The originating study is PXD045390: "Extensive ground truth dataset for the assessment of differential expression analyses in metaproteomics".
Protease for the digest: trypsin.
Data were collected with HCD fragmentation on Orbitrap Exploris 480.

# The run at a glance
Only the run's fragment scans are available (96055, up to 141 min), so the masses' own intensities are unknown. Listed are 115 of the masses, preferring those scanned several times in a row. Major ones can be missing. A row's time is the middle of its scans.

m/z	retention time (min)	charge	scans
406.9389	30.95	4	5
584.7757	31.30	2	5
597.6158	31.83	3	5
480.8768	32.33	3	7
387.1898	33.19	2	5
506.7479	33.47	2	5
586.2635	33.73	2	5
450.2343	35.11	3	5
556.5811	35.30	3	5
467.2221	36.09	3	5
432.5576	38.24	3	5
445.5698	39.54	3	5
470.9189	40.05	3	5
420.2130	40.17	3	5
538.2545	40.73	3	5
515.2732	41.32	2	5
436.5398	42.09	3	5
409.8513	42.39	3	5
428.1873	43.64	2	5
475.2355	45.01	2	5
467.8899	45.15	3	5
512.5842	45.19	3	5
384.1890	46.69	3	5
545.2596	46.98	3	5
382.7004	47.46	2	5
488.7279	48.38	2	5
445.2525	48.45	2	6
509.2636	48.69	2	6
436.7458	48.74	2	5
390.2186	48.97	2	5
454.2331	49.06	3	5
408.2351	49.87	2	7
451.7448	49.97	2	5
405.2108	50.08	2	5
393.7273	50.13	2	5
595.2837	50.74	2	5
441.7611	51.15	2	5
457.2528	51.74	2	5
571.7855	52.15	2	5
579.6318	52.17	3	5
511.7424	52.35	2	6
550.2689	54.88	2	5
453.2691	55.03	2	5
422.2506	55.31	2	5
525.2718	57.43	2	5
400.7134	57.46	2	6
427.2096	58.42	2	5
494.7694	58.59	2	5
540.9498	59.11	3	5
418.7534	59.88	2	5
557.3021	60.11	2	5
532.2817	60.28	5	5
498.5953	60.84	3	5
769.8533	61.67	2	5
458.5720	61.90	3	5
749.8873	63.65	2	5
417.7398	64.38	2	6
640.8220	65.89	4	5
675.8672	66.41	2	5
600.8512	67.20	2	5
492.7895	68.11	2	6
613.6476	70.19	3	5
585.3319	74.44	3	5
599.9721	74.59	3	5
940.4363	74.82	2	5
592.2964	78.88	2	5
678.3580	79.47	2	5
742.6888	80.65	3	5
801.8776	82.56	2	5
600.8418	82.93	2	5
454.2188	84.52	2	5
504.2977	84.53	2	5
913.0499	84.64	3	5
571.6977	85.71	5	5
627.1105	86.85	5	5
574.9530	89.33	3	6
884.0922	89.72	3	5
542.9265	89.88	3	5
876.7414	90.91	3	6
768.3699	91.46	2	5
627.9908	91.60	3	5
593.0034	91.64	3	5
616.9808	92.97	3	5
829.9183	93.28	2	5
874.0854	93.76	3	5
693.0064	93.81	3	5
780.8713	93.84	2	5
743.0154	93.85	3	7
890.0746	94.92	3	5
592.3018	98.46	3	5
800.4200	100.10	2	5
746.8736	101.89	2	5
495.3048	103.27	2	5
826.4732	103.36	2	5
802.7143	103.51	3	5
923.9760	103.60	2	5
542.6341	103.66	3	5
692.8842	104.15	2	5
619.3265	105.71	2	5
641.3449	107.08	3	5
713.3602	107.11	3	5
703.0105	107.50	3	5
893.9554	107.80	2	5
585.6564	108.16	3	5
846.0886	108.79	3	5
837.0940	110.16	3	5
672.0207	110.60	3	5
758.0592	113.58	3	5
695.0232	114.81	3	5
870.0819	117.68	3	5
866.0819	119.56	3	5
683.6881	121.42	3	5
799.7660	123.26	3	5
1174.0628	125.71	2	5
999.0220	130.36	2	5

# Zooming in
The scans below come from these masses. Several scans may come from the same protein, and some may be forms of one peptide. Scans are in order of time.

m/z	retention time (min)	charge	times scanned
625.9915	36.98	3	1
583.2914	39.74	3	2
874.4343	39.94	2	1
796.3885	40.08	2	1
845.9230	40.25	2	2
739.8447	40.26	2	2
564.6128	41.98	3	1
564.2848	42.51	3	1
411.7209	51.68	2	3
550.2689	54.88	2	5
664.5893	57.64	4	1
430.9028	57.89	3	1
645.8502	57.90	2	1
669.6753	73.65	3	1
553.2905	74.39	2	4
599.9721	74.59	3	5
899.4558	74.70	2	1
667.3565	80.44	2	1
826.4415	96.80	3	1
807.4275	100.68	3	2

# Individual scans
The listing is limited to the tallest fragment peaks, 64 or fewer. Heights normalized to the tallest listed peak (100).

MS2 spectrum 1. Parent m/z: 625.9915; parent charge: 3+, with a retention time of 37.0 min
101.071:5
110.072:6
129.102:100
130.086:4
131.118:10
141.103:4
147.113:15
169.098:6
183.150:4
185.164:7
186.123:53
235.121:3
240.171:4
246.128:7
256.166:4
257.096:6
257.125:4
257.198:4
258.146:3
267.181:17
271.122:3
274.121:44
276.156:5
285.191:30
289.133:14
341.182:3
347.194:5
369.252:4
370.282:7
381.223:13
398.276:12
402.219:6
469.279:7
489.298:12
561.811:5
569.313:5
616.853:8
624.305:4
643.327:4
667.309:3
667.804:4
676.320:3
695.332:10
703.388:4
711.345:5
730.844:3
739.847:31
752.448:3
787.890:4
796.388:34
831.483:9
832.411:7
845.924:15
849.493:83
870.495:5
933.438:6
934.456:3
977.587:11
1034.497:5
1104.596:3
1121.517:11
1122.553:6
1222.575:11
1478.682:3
Identified fragments:
m/z 147.11: y1
m/z 276.16: y2
m/z 347.19: y3
m/z 624.31: y5
m/z 695.33: y6
m/z 832.41: y7
m/z 933.44: y8
m/z 1034.50: y9
m/z 1121.52: y10
m/z 1222.58: y11
m/z 711.35: y13 2+
m/z 1478.68: y14
m/z 739.85: y14 2+
m/z 796.39: y15 2+
m/z 845.92: y16 2+
m/z 186.12: b2
m/z 285.19: b3
m/z 398.28: b4
m/z 129.10: y1-H2O
m/z 130.09: y1-NH3
m/z 258.15: y2-H2O
m/z 667.31: y12-NH3 2+
m/z 730.84: y14-H2O 2+
m/z 787.89: y15-NH3 2+
m/z 169.10: b2-NH3
m/z 267.18: b3-H2O
m/z 257.20: a3
m/z 370.28: a4
m/z 257.13: internal-GAQ
m/z 101.07: immonium Q
m/z 110.07: immonium H
Sequence: GKVIGAQTSTTHANYAEK
Conf.: very high

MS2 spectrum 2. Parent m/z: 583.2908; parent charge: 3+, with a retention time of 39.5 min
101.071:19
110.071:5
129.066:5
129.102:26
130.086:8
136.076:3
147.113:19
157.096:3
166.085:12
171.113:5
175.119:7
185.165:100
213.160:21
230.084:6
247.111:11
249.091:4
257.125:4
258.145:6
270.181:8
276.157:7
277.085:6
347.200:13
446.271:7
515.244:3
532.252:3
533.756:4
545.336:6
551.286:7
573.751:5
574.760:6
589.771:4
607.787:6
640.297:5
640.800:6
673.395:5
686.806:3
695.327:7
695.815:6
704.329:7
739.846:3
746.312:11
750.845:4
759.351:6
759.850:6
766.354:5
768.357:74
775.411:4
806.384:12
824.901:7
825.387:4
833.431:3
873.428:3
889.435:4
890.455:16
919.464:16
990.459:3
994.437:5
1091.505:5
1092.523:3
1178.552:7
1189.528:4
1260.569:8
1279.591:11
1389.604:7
Compared with scan 1, the neutral mass is about 128.10 Da lighter. Shared peaks include that scan's y1, y2 and y6. Shifted by that mass: that scan's b4 to 270.18 (b3 here).
Identified fragments:
m/z 147.11: y1
m/z 276.16: y2
m/z 695.33: y6
m/z 990.46: y8
m/z 1091.51: y9
m/z 1178.55: y10
m/z 589.77: y10 2+
m/z 1279.59: y11
m/z 640.30: y11 2+
m/z 704.33: y12 2+
m/z 739.85: y13 2+
m/z 768.36: y14 2+
m/z 824.90: y15 2+
m/z 213.16: b2
m/z 270.18: b3
m/z 129.10: y1-H2O
m/z 130.09: y1-NH3
m/z 258.15: y2-H2O
m/z 695.82: y12-NH3 2+
m/z 759.35: y14-H2O 2+
m/z 759.85: y14-NH3 2+
m/z 185.17: a2
m/z 129.07: internal-GA
m/z 171.11: internal-IG
m/z 257.13: internal-GAQ
m/z 101.07: immonium Q
m/z 110.07: immonium H
m/z 136.08: immonium Y
m/z 640.80: y11 2+ iso1
Sequence: VIGAQTSTTH[Carbamidomethyl]ANYAEK
Conf.: moderate

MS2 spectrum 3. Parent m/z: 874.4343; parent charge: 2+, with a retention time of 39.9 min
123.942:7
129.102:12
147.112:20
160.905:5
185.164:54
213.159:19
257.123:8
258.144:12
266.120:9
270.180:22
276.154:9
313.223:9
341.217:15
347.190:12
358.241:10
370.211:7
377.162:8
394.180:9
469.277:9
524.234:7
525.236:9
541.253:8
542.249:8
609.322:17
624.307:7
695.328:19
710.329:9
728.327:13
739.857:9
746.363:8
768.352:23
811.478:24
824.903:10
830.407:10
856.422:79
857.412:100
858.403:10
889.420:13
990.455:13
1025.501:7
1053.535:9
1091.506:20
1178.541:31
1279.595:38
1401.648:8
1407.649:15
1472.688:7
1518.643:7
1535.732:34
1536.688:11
Against scan 1, this peptide measures about 128.10 Da lighter. Recurring here: that scan's y1, y2, y3, y5 and y6. Shifted by that mass: scan 1's b4 to 270.18 (b3 here).
Identified fragments:
m/z 147.11: y1
m/z 276.15: y2
m/z 347.19: y3
m/z 624.31: y5
m/z 695.33: y6
m/z 889.42: y7
m/z 990.46: y8
m/z 1091.51: y9
m/z 1178.54: y10
m/z 1279.60: y11
m/z 1407.65: y12
m/z 739.86: y13 2+
m/z 1535.73: y14
m/z 768.35: y14 2+
m/z 824.90: y15 2+
m/z 213.16: b2
m/z 270.18: b3
m/z 341.22: b4
m/z 469.28: b5
m/z 1053.54: b10
m/z 1401.65: b13
m/z 1472.69: b14
m/z 129.10: y1-H2O
m/z 258.14: y2-H2O
m/z 185.16: a2
m/z 313.22: a4
m/z 257.12: internal-GAQ
Sequence: VIGAQTSTTH[Carbamidomethyl]ANYAEK
Conf.: high

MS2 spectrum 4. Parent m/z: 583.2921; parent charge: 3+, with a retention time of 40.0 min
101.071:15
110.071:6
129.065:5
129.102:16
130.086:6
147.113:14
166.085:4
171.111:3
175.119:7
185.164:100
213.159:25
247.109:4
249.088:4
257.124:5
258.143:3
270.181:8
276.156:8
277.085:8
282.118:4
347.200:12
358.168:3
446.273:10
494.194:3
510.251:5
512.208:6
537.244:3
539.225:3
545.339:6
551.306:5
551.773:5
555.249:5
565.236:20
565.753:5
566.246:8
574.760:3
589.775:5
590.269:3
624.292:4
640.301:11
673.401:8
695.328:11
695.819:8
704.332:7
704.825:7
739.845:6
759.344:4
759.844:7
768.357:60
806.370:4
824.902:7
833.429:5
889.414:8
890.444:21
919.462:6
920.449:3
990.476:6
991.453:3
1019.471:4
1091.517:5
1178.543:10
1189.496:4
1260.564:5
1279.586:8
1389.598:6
Same neutral mass as scan 3, at another charge and at about the same time. Recurring here: that scan's y7, y8, y9, y10, y11, y13 2+, y14 2+ and y15 2+.
Identified fragments:
m/z 147.11: y1
m/z 276.16: y2
m/z 510.25: y4
m/z 624.29: y5
m/z 695.33: y6
m/z 889.41: y7
m/z 990.48: y8
m/z 1091.52: y9
m/z 1178.54: y10
m/z 589.78: y10 2+
m/z 1279.59: y11
m/z 640.30: y11 2+
m/z 704.33: y12 2+
m/z 739.85: y13 2+
m/z 768.36: y14 2+
m/z 824.90: y15 2+
m/z 213.16: b2
m/z 270.18: b3
m/z 129.10: y1-H2O
m/z 130.09: y1-NH3
m/z 258.14: y2-H2O
m/z 537.24: y9-H2O 2+
m/z 695.82: y12-NH3 2+
m/z 759.34: y14-H2O 2+
m/z 759.84: y14-NH3 2+
m/z 185.16: a2
m/z 129.07: internal-GA
m/z 171.11: internal-IG
m/z 257.12: internal-GAQ
m/z 101.07: immonium Q
m/z 110.07: immonium H
Sequence: VIGAQTSTTH[Carbamidomethyl]ANYAEK
Conf.: moderate

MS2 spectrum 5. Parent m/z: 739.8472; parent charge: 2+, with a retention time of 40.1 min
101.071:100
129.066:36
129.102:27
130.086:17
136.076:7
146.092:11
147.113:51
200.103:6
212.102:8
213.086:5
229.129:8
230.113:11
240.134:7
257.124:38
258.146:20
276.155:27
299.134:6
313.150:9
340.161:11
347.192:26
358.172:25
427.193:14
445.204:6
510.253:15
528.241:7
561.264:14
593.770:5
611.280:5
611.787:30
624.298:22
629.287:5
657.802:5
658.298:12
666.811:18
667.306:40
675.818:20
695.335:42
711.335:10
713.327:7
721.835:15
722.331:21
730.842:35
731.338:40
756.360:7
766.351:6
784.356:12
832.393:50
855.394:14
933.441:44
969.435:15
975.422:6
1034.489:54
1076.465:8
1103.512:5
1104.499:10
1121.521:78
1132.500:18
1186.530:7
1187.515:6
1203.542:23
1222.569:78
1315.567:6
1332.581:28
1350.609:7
Against scan 3, this peptide measures about 269.17 Da lighter. The peaks in common include that scan's y1, y2, y3, y5 and y6. Moved by the same mass: scan 3's b10 to 784.36 (b8 here).
Identified fragments:
m/z 147.11: y1
m/z 276.16: y2
m/z 347.19: y3
m/z 510.25: y4
m/z 624.30: y5
m/z 695.34: y6
m/z 832.39: y7
m/z 933.44: y8
m/z 1034.49: y9
m/z 1121.52: y10
m/z 561.26: y10 2+
m/z 1222.57: y11
m/z 611.79: y11 2+
m/z 675.82: y12 2+
m/z 711.34: y13 2+
m/z 129.07: b2
m/z 257.12: b3
m/z 358.17: b4
m/z 445.20: b5
m/z 784.36: b8
m/z 855.39: b9
m/z 969.44: b10
m/z 1132.50: b11
m/z 1203.54: b12
m/z 1332.58: b13
m/z 129.10: y1-H2O
m/z 130.09: y1-NH3
m/z 258.15: y2-H2O
m/z 1103.51: y10-H2O
m/z 1104.50: y10-NH3
m/z 666.81: y12-H2O 2+
m/z 667.31: y12-NH3 2+
m/z 340.16: b4-H2O
m/z 427.19: b5-H2O
m/z 528.24: b6-H2O
m/z 629.29: b7-H2O
m/z 766.35: b8-H2O
m/z 101.07: a2
m/z 229.13: a3
m/z 756.36: a8
m/z 730.84: p-H2O 2+
m/z 731.34: p-NH3 2+
m/z 200.10: internal-AQ
m/z 212.10: internal-QT-H2O
m/z 230.11: internal-QT
m/z 136.08: immonium Y
Sequence: GAQTSTTHANYAEK
Conf.: very high

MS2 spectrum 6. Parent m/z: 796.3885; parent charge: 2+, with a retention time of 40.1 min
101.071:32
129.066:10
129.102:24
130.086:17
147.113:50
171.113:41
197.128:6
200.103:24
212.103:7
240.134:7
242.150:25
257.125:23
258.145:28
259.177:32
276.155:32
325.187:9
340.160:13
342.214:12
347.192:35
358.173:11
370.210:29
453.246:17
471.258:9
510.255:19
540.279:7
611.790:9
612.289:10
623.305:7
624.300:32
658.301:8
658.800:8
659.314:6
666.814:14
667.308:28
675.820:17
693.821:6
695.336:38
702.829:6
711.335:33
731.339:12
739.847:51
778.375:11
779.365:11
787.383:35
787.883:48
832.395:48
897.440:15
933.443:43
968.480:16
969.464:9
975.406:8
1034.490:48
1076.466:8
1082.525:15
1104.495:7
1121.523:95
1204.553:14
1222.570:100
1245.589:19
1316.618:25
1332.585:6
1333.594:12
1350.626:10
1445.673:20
Against scan 5, this peptide measures about 113.08 Da heavier. Recurring here: that scan's y7, y8, y9, y10, y11, y11 2+, y12 2+ and y13 2+. Shifted by that mass: that scan's b2 to 242.15 (b3 here), b3 to 370.21 (b4 here), b4 to 471.26 (b5 here), b8 to 897.44 (b9 here), b9 to 968.48 (b10 here).
Identified fragments:
m/z 147.11: y1
m/z 276.16: y2
m/z 347.19: y3
m/z 510.26: y4
m/z 624.30: y5
m/z 695.34: y6
m/z 832.40: y7
m/z 933.44: y8
m/z 1034.49: y9
m/z 1121.52: y10
m/z 1222.57: y11
m/z 611.79: y11 2+
m/z 1350.63: y12
m/z 675.82: y12 2+
m/z 711.34: y13 2+
m/z 739.85: y14 2+
m/z 171.11: b2
m/z 242.15: b3
m/z 370.21: b4
m/z 471.26: b5
m/z 897.44: b9
m/z 968.48: b10
m/z 1082.53: b11
m/z 1245.59: b12
m/z 1316.62: b13
m/z 1445.67: b14
m/z 129.10: y1-H2O
m/z 130.09: y1-NH3
m/z 258.15: y2-H2O
m/z 1104.50: y10-NH3
m/z 1204.55: y11-H2O
m/z 1333.59: y12-NH3
m/z 666.81: y12-H2O 2+
m/z 667.31: y12-NH3 2+
m/z 702.83: y13-NH3 2+
m/z 731.34: y14-NH3 2+
m/z 453.25: b5-H2O
m/z 540.28: b6-H2O
m/z 342.21: a4
m/z 787.38: p-H2O 2+
m/z 787.88: p-NH3 2+
m/z 129.07: internal-GA
m/z 200.10: internal-AQ
m/z 257.13: internal-GAQ
m/z 340.16: internal-TTH
m/z 358.17: internal-GAQT
m/z 101.07: immonium Q
m/z 612.29: y11 2+ iso1
Sequence: IGAQTSTTHANYAEK
Conf.: very high

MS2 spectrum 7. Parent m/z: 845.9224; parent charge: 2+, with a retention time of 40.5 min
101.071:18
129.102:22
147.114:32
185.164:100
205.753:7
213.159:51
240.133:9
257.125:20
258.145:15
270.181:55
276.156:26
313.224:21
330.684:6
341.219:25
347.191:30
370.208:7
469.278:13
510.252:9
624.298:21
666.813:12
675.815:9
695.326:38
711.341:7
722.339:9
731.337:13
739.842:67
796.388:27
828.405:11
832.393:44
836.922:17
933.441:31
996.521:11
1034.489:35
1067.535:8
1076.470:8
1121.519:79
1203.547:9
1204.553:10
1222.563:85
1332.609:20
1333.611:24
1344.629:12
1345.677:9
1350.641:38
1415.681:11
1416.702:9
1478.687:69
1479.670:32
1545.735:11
Against scan 3, the neutral mass is about 57.02 Da lighter. Recurring here: scan 3's b3, b4, b5, y1, y2, y3, y5 and y6. Moved by the same mass: that scan's b10 to 996.52, b13 to 1344.63, b14 to 1415.68, y7 to 832.39, y8 to 933.44.
Identified fragments:
m/z 147.11: y1
m/z 276.16: y2
m/z 347.19: y3
m/z 510.25: y4
m/z 624.30: y5
m/z 695.33: y6
m/z 832.39: y7
m/z 933.44: y8
m/z 1034.49: y9
m/z 1121.52: y10
m/z 1222.56: y11
m/z 1350.64: y12
m/z 675.82: y12 2+
m/z 711.34: y13 2+
m/z 1478.69: y14
m/z 739.84: y14 2+
m/z 796.39: y15 2+
m/z 213.16: b2
m/z 270.18: b3
m/z 341.22: b4
m/z 469.28: b5
m/z 996.52: b10
m/z 1067.54: b11
m/z 1344.63: b13
m/z 1415.68: b14
m/z 129.10: y1-H2O
m/z 258.15: y2-H2O
m/z 1204.55: y11-H2O
m/z 1332.61: y12-H2O
m/z 1333.61: y12-NH3
m/z 666.81: y12-H2O 2+
m/z 731.34: y14-NH3 2+
m/z 185.16: a2
m/z 313.22: a4
m/z 836.92: p-H2O 2+
m/z 257.13: internal-GAQ
m/z 370.21: internal-IGAQ
m/z 101.07: immonium Q
Sequence: VIGAQTSTTHANYAEK
Conf.: very high

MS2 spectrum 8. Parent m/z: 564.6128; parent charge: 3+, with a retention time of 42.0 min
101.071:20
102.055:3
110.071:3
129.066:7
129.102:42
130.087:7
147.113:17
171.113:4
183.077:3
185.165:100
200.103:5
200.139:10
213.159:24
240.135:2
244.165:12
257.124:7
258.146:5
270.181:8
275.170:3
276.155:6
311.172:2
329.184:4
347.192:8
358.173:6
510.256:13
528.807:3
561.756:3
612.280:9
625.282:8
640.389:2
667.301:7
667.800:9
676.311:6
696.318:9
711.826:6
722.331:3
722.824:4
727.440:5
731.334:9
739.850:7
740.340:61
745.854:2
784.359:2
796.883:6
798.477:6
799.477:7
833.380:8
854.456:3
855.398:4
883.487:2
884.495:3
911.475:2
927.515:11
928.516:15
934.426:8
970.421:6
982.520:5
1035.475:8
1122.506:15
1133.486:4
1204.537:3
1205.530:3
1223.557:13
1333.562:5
Relative to scan 7, the neutral mass is about 0.99 Da heavier. Shared peaks include scan 7's b2, b3, y1, y2, y3 and y4. Shifted by that mass: that scan's y5 to 625.28, y6 to 696.32, y7 to 833.38, y8 to 934.43, y9 to 1035.48.
Identified fragments:
m/z 147.11: y1
m/z 276.16: y2
m/z 347.19: y3
m/z 510.26: y4
m/z 625.28: y5
m/z 696.32: y6
m/z 833.38: y7
m/z 934.43: y8
m/z 1035.48: y9
m/z 1122.51: y10
m/z 561.76: y10 2+
m/z 1223.56: y11
m/z 612.28: y11 2+
m/z 676.31: y12 2+
m/z 711.83: y13 2+
m/z 740.34: y14 2+
m/z 796.88: y15 2+
m/z 213.16: b2
m/z 270.18: b3
m/z 129.10: y1-H2O
m/z 130.09: y1-NH3
m/z 258.15: y2-H2O
m/z 329.18: y3-H2O
m/z 667.30: y12-H2O 2+
m/z 667.80: y12-NH3 2+
m/z 731.33: y14-H2O 2+
m/z 185.17: a2
m/z 129.07: internal-GA
m/z 171.11: internal-IG
m/z 200.10: internal-AQ
m/z 257.12: internal-GAQ
m/z 358.17: internal-GAQT
m/z 101.07: immonium Q
m/z 102.06: immonium E
m/z 110.07: immonium H
Sequence: VIGAQTSTTHAN[Deamidated]YAEK
Conf.: very high

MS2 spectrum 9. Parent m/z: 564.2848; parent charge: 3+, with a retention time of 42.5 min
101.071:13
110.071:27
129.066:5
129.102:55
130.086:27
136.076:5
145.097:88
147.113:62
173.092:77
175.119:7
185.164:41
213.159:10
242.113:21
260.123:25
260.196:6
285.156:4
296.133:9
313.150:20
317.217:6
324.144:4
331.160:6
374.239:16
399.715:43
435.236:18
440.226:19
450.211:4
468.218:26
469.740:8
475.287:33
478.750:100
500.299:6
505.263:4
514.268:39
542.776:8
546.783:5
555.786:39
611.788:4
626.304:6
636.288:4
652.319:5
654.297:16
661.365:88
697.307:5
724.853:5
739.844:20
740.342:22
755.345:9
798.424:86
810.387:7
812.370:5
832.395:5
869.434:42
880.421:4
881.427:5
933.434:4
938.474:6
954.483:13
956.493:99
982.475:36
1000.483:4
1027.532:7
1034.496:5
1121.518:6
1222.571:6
The same neutral mass as scan 7, in a different charge state, but 2 min later. The peaks in common include that scan's b2, y1, y7, y8, y9, y10, y11 and y14 2+.
Identified fragments:
m/z 147.11: y1
m/z 832.40: y7
m/z 933.43: y8
m/z 1034.50: y9
m/z 1121.52: y10
m/z 1222.57: y11
m/z 611.79: y11 2+
m/z 739.84: y14 2+
m/z 213.16: b2
m/z 129.10: y1-H2O
m/z 130.09: y1-NH3
m/z 185.16: a2
m/z 101.07: immonium Q
m/z 110.07: immonium H
m/z 136.08: immonium Y
m/z 740.34: y14 2+ iso1
Sequence: VIGAQTSTTHANYAEK
Conf.: high
Another precursor seems to contribute: TASAHWTGGLK, charge 2, m/z 564.79; its peaks: b2 173.09, b3 260.12, y2 260.20, y3 317.22, b4 331.16, y4 374.24, b5 468.22, y5 475.29, b6 654.30, y6 661.37, b7 755.35, y7 798.42, b8 812.37, y9 956.49, b10 982.48, y10 1027.53

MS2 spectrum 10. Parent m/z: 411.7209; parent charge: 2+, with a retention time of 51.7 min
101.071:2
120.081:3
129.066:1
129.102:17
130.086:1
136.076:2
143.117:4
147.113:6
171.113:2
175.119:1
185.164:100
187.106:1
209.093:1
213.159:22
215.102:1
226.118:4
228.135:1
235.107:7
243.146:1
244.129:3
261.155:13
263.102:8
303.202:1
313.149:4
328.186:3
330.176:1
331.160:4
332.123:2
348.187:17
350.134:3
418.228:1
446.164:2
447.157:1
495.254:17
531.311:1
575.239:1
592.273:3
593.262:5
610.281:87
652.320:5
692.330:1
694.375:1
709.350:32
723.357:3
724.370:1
Identified fragments:
m/z 147.11: y1
m/z 261.16: y2
m/z 348.19: y3
m/z 495.25: y4
m/z 610.28: y5
m/z 709.35: y6
m/z 213.16: b2
m/z 328.19: b3
m/z 129.10: y1-H2O
m/z 130.09: y1-NH3
m/z 243.15: y2-H2O
m/z 244.13: y2-NH3
m/z 330.18: y3-H2O
m/z 331.16: y3-NH3
m/z 592.27: y5-H2O
m/z 692.33: y6-NH3
m/z 185.16: a2
m/z 187.11: internal-VD-CO
m/z 215.10: internal-VD
m/z 235.11: internal-FS
m/z 263.10: internal-DF
m/z 332.12: internal-DFS-H2O
m/z 350.13: internal-DFS
m/z 120.08: immonium F
Sequence: LVDFSNK
Conf.: very high

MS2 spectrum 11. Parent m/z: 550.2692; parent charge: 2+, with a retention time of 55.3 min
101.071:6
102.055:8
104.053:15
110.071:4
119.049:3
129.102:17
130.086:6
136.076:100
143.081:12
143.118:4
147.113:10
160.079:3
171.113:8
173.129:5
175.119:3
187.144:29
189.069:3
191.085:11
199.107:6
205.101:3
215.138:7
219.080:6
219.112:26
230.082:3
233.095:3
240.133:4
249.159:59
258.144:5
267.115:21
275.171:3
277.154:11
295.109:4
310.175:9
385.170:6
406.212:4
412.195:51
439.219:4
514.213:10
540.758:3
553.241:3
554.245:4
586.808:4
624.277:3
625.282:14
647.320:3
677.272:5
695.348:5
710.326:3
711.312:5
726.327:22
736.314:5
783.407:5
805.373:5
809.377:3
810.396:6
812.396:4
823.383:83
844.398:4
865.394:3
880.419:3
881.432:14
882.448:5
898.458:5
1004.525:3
Identified fragments:
m/z 147.11: y1
m/z 310.18: y2
m/z 439.22: y3
m/z 554.25: y4
m/z 625.28: y5
m/z 726.33: y6
m/z 823.38: y7
m/z 412.20: y7 2+
m/z 277.15: b2
m/z 129.10: y1-H2O
m/z 130.09: y1-NH3
m/z 805.37: y7-H2O
m/z 249.16: a2
m/z 171.11: internal-PT-CO
m/z 199.11: internal-PT
m/z 385.17: internal-PTAD
m/z 514.21: internal-PTADE
m/z 677.27: internal-PTADEY
m/z 102.06: immonium E
m/z 136.08: immonium Y
Sequence: LYPTADEYK
Conf.: very high

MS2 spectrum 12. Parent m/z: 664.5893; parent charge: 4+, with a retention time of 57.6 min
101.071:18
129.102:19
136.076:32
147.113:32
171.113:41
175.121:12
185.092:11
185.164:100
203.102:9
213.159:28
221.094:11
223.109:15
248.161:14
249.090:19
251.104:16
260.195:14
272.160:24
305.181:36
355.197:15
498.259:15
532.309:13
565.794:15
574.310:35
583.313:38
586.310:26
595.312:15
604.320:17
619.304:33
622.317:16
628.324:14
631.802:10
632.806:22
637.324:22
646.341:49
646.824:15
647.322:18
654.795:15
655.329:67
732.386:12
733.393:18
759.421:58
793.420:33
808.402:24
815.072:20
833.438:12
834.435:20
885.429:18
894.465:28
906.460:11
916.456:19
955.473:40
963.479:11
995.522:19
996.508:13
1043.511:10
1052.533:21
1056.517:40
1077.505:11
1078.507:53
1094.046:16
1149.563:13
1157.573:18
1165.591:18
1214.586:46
Identified fragments:
m/z 147.11: y1
m/z 260.20: y2
m/z 1043.51: y18 2+
m/z 1094.05: y19 2+
m/z 815.07: y22 3+
m/z 213.16: b2
m/z 996.51: b10
m/z 129.10: y1-H2O
m/z 1149.56: y20-NH3 2+
m/z 185.16: a2
m/z 101.07: immonium Q
m/z 136.08: immonium Y
Sequence: VIGAQTSTTHANYAEK[Carbamidomethyl]HLADTELK
Conf.: very low
Competing matches: VIGAQTSTTHANYAEKH[Carbamidomethyl]LADTELK (very low); VIGAQTSTTH[Carbamidomethyl]ANYAEKHLADTELK (very low)
Positional isomers that this scan does not fully resolve.

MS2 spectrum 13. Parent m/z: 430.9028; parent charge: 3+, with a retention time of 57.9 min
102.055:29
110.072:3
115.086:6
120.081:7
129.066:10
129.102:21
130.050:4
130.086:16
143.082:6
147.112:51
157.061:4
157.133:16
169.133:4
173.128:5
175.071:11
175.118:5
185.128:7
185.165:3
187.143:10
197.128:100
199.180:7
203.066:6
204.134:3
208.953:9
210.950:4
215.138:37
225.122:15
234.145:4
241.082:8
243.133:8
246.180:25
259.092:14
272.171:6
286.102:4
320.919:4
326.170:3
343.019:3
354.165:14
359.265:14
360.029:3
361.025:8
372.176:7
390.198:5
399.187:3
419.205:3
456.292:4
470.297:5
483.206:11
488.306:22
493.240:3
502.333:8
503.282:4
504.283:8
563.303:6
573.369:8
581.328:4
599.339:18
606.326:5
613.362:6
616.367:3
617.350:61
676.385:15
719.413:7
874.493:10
Identified fragments:
m/z 147.11: y1
m/z 204.13: y2
m/z 502.33: y5
m/z 573.37: y6
m/z 874.49: y9
m/z 203.07: b2
m/z 129.10: y1-H2O
m/z 130.09: y1-NH3
m/z 286.10: b3-H2O
m/z 399.19: b4-H2O
m/z 175.07: a2
Sequence: DSTISDVAGLKGK
Conf.: very high

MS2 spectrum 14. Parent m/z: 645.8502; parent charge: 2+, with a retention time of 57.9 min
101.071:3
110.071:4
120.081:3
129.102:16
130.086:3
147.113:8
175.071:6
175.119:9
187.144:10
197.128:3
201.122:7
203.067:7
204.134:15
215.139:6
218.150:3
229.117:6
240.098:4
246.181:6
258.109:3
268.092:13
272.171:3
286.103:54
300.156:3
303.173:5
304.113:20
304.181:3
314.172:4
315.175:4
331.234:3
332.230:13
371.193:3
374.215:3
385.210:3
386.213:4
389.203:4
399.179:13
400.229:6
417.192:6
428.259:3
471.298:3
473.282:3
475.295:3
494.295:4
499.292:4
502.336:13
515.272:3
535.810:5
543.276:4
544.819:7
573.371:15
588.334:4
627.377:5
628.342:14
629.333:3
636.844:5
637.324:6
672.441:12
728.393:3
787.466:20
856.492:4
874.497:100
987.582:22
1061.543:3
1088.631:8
Same neutral mass as scan 13, at another charge and at about the same time. The peaks in common include scan 13's b2, y1, y2, y5, y6 and y9.
Identified fragments:
m/z 147.11: y1
m/z 204.13: y2
m/z 332.23: y3
m/z 502.34: y5
m/z 573.37: y6
m/z 672.44: y7
m/z 787.47: y8
m/z 874.50: y9
m/z 987.58: y10
m/z 494.30: y10 2+
m/z 1088.63: y11
m/z 544.82: y11 2+
m/z 588.33: y12 2+
m/z 203.07: b2
m/z 304.11: b3
m/z 129.10: y1-H2O
m/z 130.09: y1-NH3
m/z 856.49: y9-H2O
m/z 535.81: y11-H2O 2+
m/z 286.10: b3-H2O
m/z 175.07: a2
m/z 636.84: p-H2O 2+
m/z 187.14: internal-TI-CO
m/z 197.13: internal-TI-H2O
m/z 201.12: internal-IS
m/z 215.14: internal-TI
m/z 389.20: internal-STIS
Sequence: DSTISDVAGLKGK
Conf.: very high

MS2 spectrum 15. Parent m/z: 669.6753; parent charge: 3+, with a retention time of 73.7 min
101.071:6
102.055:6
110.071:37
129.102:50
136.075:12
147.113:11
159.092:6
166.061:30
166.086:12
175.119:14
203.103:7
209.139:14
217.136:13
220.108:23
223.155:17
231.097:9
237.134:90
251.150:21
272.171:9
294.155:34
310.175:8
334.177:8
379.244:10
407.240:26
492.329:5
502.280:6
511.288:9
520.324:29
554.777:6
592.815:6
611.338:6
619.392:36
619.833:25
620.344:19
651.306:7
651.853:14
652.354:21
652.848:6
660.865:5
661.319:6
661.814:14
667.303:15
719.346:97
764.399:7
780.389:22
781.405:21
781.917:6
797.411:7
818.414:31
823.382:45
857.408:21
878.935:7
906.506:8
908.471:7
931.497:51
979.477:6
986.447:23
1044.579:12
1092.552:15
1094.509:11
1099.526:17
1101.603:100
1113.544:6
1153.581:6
Compared with scan 11, this peptide measures about 907.48 Da heavier. Recurring here: scan 11's y1, y2 and y7.
Identified fragments:
m/z 147.11: y1
m/z 310.18: y2
m/z 823.38: y7
m/z 986.45: y8
m/z 1099.53: y9
m/z 878.94: y15 2+
m/z 251.15: b2
m/z 667.30: b6
m/z 780.39: b7
m/z 908.47: b8
m/z 511.29: b9 2+
m/z 592.82: b10 2+
m/z 129.10: y1-H2O
m/z 502.28: b9-H2O 2+
m/z 223.16: a2
m/z 102.06: immonium E
m/z 110.07: immonium H
m/z 136.08: immonium Y
Sequence: HLADTELKLYPTADEYK
Conf.: very high
Another precursor seems to contribute: VHGILVPGGFGER, charge 2, m/z 669.37; its peaks: y1 175.12, b2 237.13, b3 294.16, b4 407.24, b5 520.32, b6 619.39, y7 719.35, y8 818.41, y9 931.50, y10 1044.58, y11 1101.60

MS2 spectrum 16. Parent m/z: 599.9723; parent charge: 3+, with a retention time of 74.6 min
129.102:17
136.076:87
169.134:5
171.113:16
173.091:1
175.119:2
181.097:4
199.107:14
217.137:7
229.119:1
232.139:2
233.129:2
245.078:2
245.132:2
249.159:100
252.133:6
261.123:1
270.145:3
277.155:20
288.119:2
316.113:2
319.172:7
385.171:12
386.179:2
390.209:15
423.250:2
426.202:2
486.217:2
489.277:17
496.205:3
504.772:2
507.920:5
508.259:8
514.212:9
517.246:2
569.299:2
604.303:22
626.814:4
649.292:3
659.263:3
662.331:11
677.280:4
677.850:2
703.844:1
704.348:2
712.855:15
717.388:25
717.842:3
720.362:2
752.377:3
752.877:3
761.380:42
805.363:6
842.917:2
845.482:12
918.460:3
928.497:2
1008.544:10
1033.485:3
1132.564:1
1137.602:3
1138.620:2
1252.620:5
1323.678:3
Compared with scan 11, the neutral mass is about 698.37 Da heavier. Shared peaks include that scan's b2. Moved by the same mass, divided by the ion's charge: that scan's y1 to 845.48 (y8 here), y2 to 1008.54 (y9 here), y3 to 1137.60 (y10 here), y4 to 1252.62 (y11 here), y7 2+ to 761.38 (y14 2+ here).
Identified fragments:
m/z 175.12: y1
m/z 232.14: y2
m/z 319.17: y3
m/z 390.21: y4
m/z 489.28: y5
m/z 604.30: y6
m/z 717.39: y7
m/z 845.48: y8
m/z 423.25: y8 2+
m/z 1008.54: y9
m/z 504.77: y9 2+
m/z 1137.60: y10
m/z 569.30: y10 2+
m/z 1252.62: y11
m/z 626.81: y11 2+
m/z 662.33: y12 2+
m/z 712.86: y13 2+
m/z 761.38: y14 2+
m/z 507.92: y14 3+
m/z 842.92: y15 2+
m/z 277.16: b2
m/z 703.84: y13-H2O 2+
m/z 704.35: y13-NH3 2+
m/z 752.38: y14-H2O 2+
m/z 752.88: y14-NH3 2+
m/z 249.16: a2
m/z 171.11: internal-VA
m/z 173.09: internal-TA
m/z 181.10: internal-PT-H2O
m/z 199.11: internal-PT
m/z 229.12: internal-LD
m/z 233.13: internal-YP-CO
m/z 245.08: internal-DE
m/z 252.13: internal-PTA-H2O
m/z 261.12: internal-YP
m/z 270.15: internal-PTA
m/z 288.12: internal-TAD
m/z 316.11: internal-ADE
m/z 385.17: internal-PTAD
m/z 514.21: internal-PTADE
m/z 677.28: internal-PTADEY
m/z 136.08: immonium Y
m/z 508.26: y14 3+ iso1
Sequence: LYPTADEYKLDVASGR
Conf.: very high

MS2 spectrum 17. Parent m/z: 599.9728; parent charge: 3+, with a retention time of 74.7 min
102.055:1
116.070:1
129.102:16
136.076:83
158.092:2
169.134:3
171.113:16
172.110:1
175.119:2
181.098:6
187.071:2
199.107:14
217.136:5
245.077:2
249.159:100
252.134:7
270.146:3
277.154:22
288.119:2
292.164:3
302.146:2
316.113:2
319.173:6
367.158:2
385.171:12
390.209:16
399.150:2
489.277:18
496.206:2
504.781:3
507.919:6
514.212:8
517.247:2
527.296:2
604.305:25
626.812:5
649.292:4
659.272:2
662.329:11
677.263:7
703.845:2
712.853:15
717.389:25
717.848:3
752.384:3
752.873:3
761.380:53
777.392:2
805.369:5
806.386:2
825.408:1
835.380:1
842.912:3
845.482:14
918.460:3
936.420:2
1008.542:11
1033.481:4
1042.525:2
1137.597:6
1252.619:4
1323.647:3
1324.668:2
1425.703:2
The same precursor as scan 16 and at about the same time. Shared peaks include that scan's y10, y11, y11 2+, y12 2+, y13 2+, y14 2+, y14 3+ and y15 2+.
Identified fragments:
m/z 175.12: y1
m/z 319.17: y3
m/z 390.21: y4
m/z 489.28: y5
m/z 604.31: y6
m/z 717.39: y7
m/z 845.48: y8
m/z 1008.54: y9
m/z 504.78: y9 2+
m/z 1137.60: y10
m/z 1252.62: y11
m/z 626.81: y11 2+
m/z 1323.65: y12
m/z 662.33: y12 2+
m/z 712.85: y13 2+
m/z 761.38: y14 2+
m/z 507.92: y14 3+
m/z 842.91: y15 2+
m/z 277.15: b2
m/z 158.09: y1-NH3
m/z 302.15: y3-NH3
m/z 703.85: y13-H2O 2+
m/z 752.87: y14-NH3 2+
m/z 249.16: a2
m/z 171.11: internal-VA
m/z 181.10: internal-PT-H2O
m/z 187.07: internal-AD
m/z 199.11: internal-PT
m/z 245.08: internal-DE
m/z 252.13: internal-PTA-H2O
m/z 270.15: internal-PTA
m/z 288.12: internal-TAD
m/z 292.16: internal-YK
m/z 316.11: internal-ADE
m/z 385.17: internal-PTAD
m/z 514.21: internal-PTADE
m/z 102.06: immonium E
m/z 136.08: immonium Y
Sequence: LYPTADEYKLDVASGR
Conf.: very high

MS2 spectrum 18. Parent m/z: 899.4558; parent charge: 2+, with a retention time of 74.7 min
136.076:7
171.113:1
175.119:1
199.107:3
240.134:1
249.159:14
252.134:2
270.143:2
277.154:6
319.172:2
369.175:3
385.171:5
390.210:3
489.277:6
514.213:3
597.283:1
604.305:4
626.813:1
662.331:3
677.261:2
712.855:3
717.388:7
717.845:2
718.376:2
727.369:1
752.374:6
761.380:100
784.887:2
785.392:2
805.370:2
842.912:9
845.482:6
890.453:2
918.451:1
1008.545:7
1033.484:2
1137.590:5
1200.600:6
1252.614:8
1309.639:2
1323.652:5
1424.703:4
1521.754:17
The same neutral mass as scan 17, at another charge and at about the same time. Shared peaks include scan 17's y10, y11, y11 2+, y12, y12 2+, y13 2+, y14 2+ and y15 2+.
Identified fragments:
m/z 175.12: y1
m/z 319.17: y3
m/z 390.21: y4
m/z 489.28: y5
m/z 604.31: y6
m/z 717.39: y7
m/z 845.48: y8
m/z 1008.55: y9
m/z 1137.59: y10
m/z 1252.61: y11
m/z 626.81: y11 2+
m/z 1323.65: y12
m/z 662.33: y12 2+
m/z 1424.70: y13
m/z 712.86: y13 2+
m/z 1521.75: y14
m/z 761.38: y14 2+
m/z 842.91: y15 2+
m/z 277.15: b2
m/z 1309.64: b11
m/z 752.37: y14-H2O 2+
m/z 249.16: a2
m/z 890.45: p-H2O 2+
m/z 171.11: internal-VA
m/z 199.11: internal-PT
m/z 252.13: internal-PTA-H2O
m/z 270.14: internal-PTA
m/z 385.17: internal-PTAD
m/z 514.21: internal-PTADE
m/z 136.08: immonium Y
Sequence: LYPTADEYKLDVASGR
Conf.: very high

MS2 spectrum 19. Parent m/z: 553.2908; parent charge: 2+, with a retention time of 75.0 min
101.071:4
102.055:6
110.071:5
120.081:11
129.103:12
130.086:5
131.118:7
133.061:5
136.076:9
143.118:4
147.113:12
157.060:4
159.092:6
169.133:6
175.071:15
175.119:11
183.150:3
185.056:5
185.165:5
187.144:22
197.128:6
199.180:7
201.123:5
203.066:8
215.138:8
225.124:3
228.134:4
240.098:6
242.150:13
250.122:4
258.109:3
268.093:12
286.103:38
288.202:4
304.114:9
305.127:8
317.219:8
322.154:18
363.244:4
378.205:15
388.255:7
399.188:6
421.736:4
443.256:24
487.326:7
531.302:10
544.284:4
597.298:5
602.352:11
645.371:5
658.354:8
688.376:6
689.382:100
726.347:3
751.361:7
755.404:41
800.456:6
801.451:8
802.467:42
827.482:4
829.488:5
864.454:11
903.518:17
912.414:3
Relative to scan 14, the neutral mass is about 185.12 Da lighter. The peaks in common include that scan's b2, b3 and y1. Shifted by that mass: that scan's y5 to 317.22 (y3 here), y6 to 388.26 (y4 here), y7 to 487.33 (y5 here), y8 to 602.35 (y6 here), y9 to 689.38 (y7 here).
Identified fragments:
m/z 147.11: y1
m/z 317.22: y3
m/z 388.26: y4
m/z 487.33: y5
m/z 602.35: y6
m/z 689.38: y7
m/z 802.47: y8
m/z 903.52: y9
m/z 203.07: b2
m/z 304.11: b3
m/z 129.10: y1-H2O
m/z 130.09: y1-NH3
m/z 443.26: y9-H2O 2+
m/z 185.06: b2-H2O
m/z 286.10: b3-H2O
m/z 399.19: b4-H2O
m/z 175.07: a2
m/z 544.28: p-H2O 2+
m/z 187.14: internal-TI-CO
m/z 197.13: internal-TI-H2O
m/z 201.12: internal-IS
m/z 215.14: internal-TI
m/z 228.13: internal-VAG
m/z 242.15: internal-AGL
Sequence: DSTISDVAGLK
Conf.: very high

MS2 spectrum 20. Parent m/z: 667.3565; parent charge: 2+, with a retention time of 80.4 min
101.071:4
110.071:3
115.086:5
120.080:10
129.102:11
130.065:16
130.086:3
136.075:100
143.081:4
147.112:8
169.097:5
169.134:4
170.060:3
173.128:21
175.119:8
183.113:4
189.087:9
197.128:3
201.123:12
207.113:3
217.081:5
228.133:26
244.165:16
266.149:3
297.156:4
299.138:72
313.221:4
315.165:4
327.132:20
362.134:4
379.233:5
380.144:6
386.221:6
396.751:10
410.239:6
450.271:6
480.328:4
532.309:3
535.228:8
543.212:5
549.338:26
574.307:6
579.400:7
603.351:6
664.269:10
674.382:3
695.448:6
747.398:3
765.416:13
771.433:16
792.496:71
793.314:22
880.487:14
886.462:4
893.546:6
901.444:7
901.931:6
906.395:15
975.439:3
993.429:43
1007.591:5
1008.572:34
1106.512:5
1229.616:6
Identified fragments:
m/z 147.11: y1
m/z 244.17: y2
m/z 695.45: y7
m/z 792.50: y8
m/z 396.75: y8 2+
m/z 893.55: y9
m/z 1007.59: y10
m/z 327.13: b2
m/z 129.10: y1-H2O
m/z 130.09: y1-NH3
m/z 299.14: a2
m/z 266.15: internal-PPA
m/z 379.23: internal-PPAI
m/z 450.27: internal-PPAIA
m/z 549.34: internal-PPAIAV
m/z 136.08: immonium Y
Sequence: YYNTPPAIAVPK
Conf.: high
Another precursor seems to contribute: GGLLSLEEAC[Carbamidomethyl]ER, charge 2, m/z 667.32; its peaks: y1 175.12, b3 228.13, y4 535.23, y5 664.27, y6 793.31, y7 906.40, y8 993.43, y9 1106.51

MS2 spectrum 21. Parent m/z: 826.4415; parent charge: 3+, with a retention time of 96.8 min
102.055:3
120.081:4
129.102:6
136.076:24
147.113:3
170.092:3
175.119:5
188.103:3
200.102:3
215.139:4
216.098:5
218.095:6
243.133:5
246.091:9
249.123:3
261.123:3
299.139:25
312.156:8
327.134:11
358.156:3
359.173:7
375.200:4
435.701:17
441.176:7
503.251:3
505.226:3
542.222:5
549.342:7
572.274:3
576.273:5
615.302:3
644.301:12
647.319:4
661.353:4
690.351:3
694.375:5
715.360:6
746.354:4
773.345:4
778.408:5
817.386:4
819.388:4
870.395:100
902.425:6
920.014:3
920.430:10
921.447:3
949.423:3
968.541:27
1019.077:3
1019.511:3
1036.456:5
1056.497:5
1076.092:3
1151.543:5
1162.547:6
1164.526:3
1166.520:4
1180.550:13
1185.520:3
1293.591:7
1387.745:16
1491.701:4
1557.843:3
Identified fragments:
m/z 147.11: y1
m/z 1387.75: y13
m/z 694.38: y13 2+
m/z 1557.84: y15
m/z 920.01: y18 2+
m/z 968.54: y19 2+
m/z 1076.09: y21 2+
m/z 327.13: b2
m/z 441.18: b3
m/z 542.22: b4
m/z 129.10: y1-H2O
m/z 299.14: a2
m/z 549.34: internal-PPAIAV
m/z 136.08: immonium Y
Sequence: YYNTPPAIAVPK[Carbamidomethyl]DSTISDVAGLK
Conf.: very low

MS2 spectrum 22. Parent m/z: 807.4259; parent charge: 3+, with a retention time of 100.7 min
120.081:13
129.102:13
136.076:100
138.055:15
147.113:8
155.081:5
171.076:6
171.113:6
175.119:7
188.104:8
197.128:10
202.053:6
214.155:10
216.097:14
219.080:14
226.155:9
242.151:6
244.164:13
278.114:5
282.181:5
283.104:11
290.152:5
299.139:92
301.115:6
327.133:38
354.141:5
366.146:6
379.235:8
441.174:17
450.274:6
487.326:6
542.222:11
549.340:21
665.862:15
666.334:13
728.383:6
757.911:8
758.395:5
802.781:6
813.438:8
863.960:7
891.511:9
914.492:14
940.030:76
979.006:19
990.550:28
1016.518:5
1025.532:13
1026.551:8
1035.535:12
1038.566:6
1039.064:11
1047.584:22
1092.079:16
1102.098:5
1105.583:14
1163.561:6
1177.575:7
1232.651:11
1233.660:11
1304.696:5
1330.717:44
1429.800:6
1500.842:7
Relative to scan 20, this peptide measures about 1086.56 Da heavier. The peaks in common include scan 20's b2 and y1. Moved by the same mass, divided by the ion's charge: scan 20's y2 to 1330.72 (y13 here), y8 2+ to 940.03 (y19 2+ here).
Identified fragments:
m/z 147.11: y1
m/z 487.33: y5
m/z 244.16: y5 2+
m/z 990.55: y10
m/z 1105.58: y11
m/z 1233.66: y12
m/z 1330.72: y13
m/z 665.86: y13 2+
m/z 1429.80: y14
m/z 1500.84: y15
m/z 891.51: y18 2+
m/z 940.03: y19 2+
m/z 1047.58: y21 2+
m/z 327.13: b2
m/z 441.17: b3
m/z 542.22: b4
m/z 129.10: y1-H2O
m/z 1038.57: y21-H2O 2+
m/z 1039.06: y21-NH3 2+
m/z 299.14: a2
m/z 171.11: internal-AV
m/z 188.10: internal-NT-CO
m/z 197.13: internal-VP
m/z 216.10: internal-NT
m/z 226.16: internal-PK
m/z 242.15: internal-AGL
m/z 278.11: internal-YN
m/z 282.18: internal-PAI
m/z 379.24: internal-PPAI
m/z 450.27: internal-PPAIA
m/z 549.34: internal-PPAIAV
m/z 136.08: immonium Y
Sequence: YYNTPPAIAVPKDSTISDVAGLK
Conf.: very high

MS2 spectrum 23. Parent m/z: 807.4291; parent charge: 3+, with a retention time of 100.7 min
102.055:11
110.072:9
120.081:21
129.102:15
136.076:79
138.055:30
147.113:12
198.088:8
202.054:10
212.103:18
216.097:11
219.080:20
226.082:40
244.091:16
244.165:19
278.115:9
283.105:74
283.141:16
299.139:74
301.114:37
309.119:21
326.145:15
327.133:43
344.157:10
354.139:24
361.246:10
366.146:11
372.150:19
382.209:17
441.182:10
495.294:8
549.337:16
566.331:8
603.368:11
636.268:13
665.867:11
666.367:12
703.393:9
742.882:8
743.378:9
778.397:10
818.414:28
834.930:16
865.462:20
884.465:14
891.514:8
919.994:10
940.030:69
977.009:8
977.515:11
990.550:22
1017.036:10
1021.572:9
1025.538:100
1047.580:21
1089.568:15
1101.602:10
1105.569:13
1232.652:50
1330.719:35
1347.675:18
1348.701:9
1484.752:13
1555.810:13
Same precursor as scan 22 and at about the same time. Recurring here: scan 22's y5 2+, y10, y11, y13, y13 2+, y18 2+, y19 2+ and y21 2+.
Identified fragments:
m/z 147.11: y1
m/z 244.17: y5 2+
m/z 990.55: y10
m/z 1105.57: y11
m/z 1330.72: y13
m/z 665.87: y13 2+
m/z 891.51: y18 2+
m/z 940.03: y19 2+
m/z 1047.58: y21 2+
m/z 327.13: b2
m/z 441.18: b3
m/z 129.10: y1-H2O
m/z 309.12: b2-H2O
m/z 299.14: a2
m/z 549.34: internal-PPAIAV
m/z 136.08: immonium Y
m/z 666.37: y13 2+ iso1
Sequence: YYNTPPAIAVPKDSTISDVAGLK
Conf.: high
Another precursor seems to contribute: ENGAPNAVIAHDPNGVFDIETLK, charge 3, m/z 807.74; its peaks: b2 244.09, b3 301.11, y3 361.25, b4 372.15, y5 603.37, y7 865.46, y11 1232.65, y12 1347.68

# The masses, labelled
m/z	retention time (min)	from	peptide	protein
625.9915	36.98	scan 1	GKVIGAQTSTTHANYAEK	Solute-binding component of ABC transporter (Q1MFN2)
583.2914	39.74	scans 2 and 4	VIGAQTSTTH[Carbamidomethyl]ANYAEK (uncertain)	Solute-binding component of ABC transporter (Q1MFN2), if the peptide is right
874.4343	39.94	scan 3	VIGAQTSTTH[Carbamidomethyl]ANYAEK	Solute-binding component of ABC transporter (Q1MFN2)
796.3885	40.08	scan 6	IGAQTSTTHANYAEK	Solute-binding component of ABC transporter (Q1MFN2)
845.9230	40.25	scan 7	VIGAQTSTTHANYAEK	Solute-binding component of ABC transporter (Q1MFN2)
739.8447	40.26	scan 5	GAQTSTTHANYAEK	Solute-binding component of ABC transporter (Q1MFN2)
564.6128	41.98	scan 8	VIGAQTSTTHAN[Deamidated]YAEK	Solute-binding component of ABC transporter (Q1MFN2)
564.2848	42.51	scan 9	VIGAQTSTTHANYAEK	Solute-binding component of ABC transporter (Q1MFN2)
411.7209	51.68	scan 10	LVDFSNK	Solute-binding component of ABC transporter (Q1MFN2)
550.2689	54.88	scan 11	LYPTADEYK	Solute-binding component of ABC transporter (Q1MFN2)
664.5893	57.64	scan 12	VIGAQTSTTHANYAEK[Carbamidomethyl]HLADTELK (only a guess)	Solute-binding component of ABC transporter (Q1MFN2), if the peptide is right
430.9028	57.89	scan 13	DSTISDVAGLKGK	Solute-binding component of ABC transporter (Q1MFN2)
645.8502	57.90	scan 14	DSTISDVAGLKGK	Solute-binding component of ABC transporter (Q1MFN2)
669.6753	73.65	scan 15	HLADTELKLYPTADEYK	Solute-binding component of ABC transporter (Q1MFN2)
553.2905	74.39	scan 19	DSTISDVAGLK	Solute-binding component of ABC transporter (Q1MFN2)
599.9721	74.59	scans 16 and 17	LYPTADEYKLDVASGR	Solute-binding component of ABC transporter (Q1MFN2)
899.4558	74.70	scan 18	LYPTADEYKLDVASGR	Solute-binding component of ABC transporter (Q1MFN2)
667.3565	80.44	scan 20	YYNTPPAIAVPK	Solute-binding component of ABC transporter (Q1MFN2)
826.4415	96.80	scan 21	YYNTPPAIAVPK[Carbamidomethyl]DSTISDVAGLK (only a guess)	Solute-binding component of ABC transporter (Q1MFN2), if the peptide is right
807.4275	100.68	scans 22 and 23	YYNTPPAIAVPKDSTISDVAGLK	Solute-binding component of ABC transporter (Q1MFN2)

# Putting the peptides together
- Scans 1, 3, 5, 6, 7, 8, 9, 10, 11, 13, 14, 15, 16, 17, 18, 19, 20, 22 and 23: 12 peptides of Solute-binding component of ABC transporter (RL2753, Q1MFN2, Rhizobium johnstonii). These scans cover residues 104-175 of its 257 residues. Scans 2, 4, 12 and 21 may belong here too.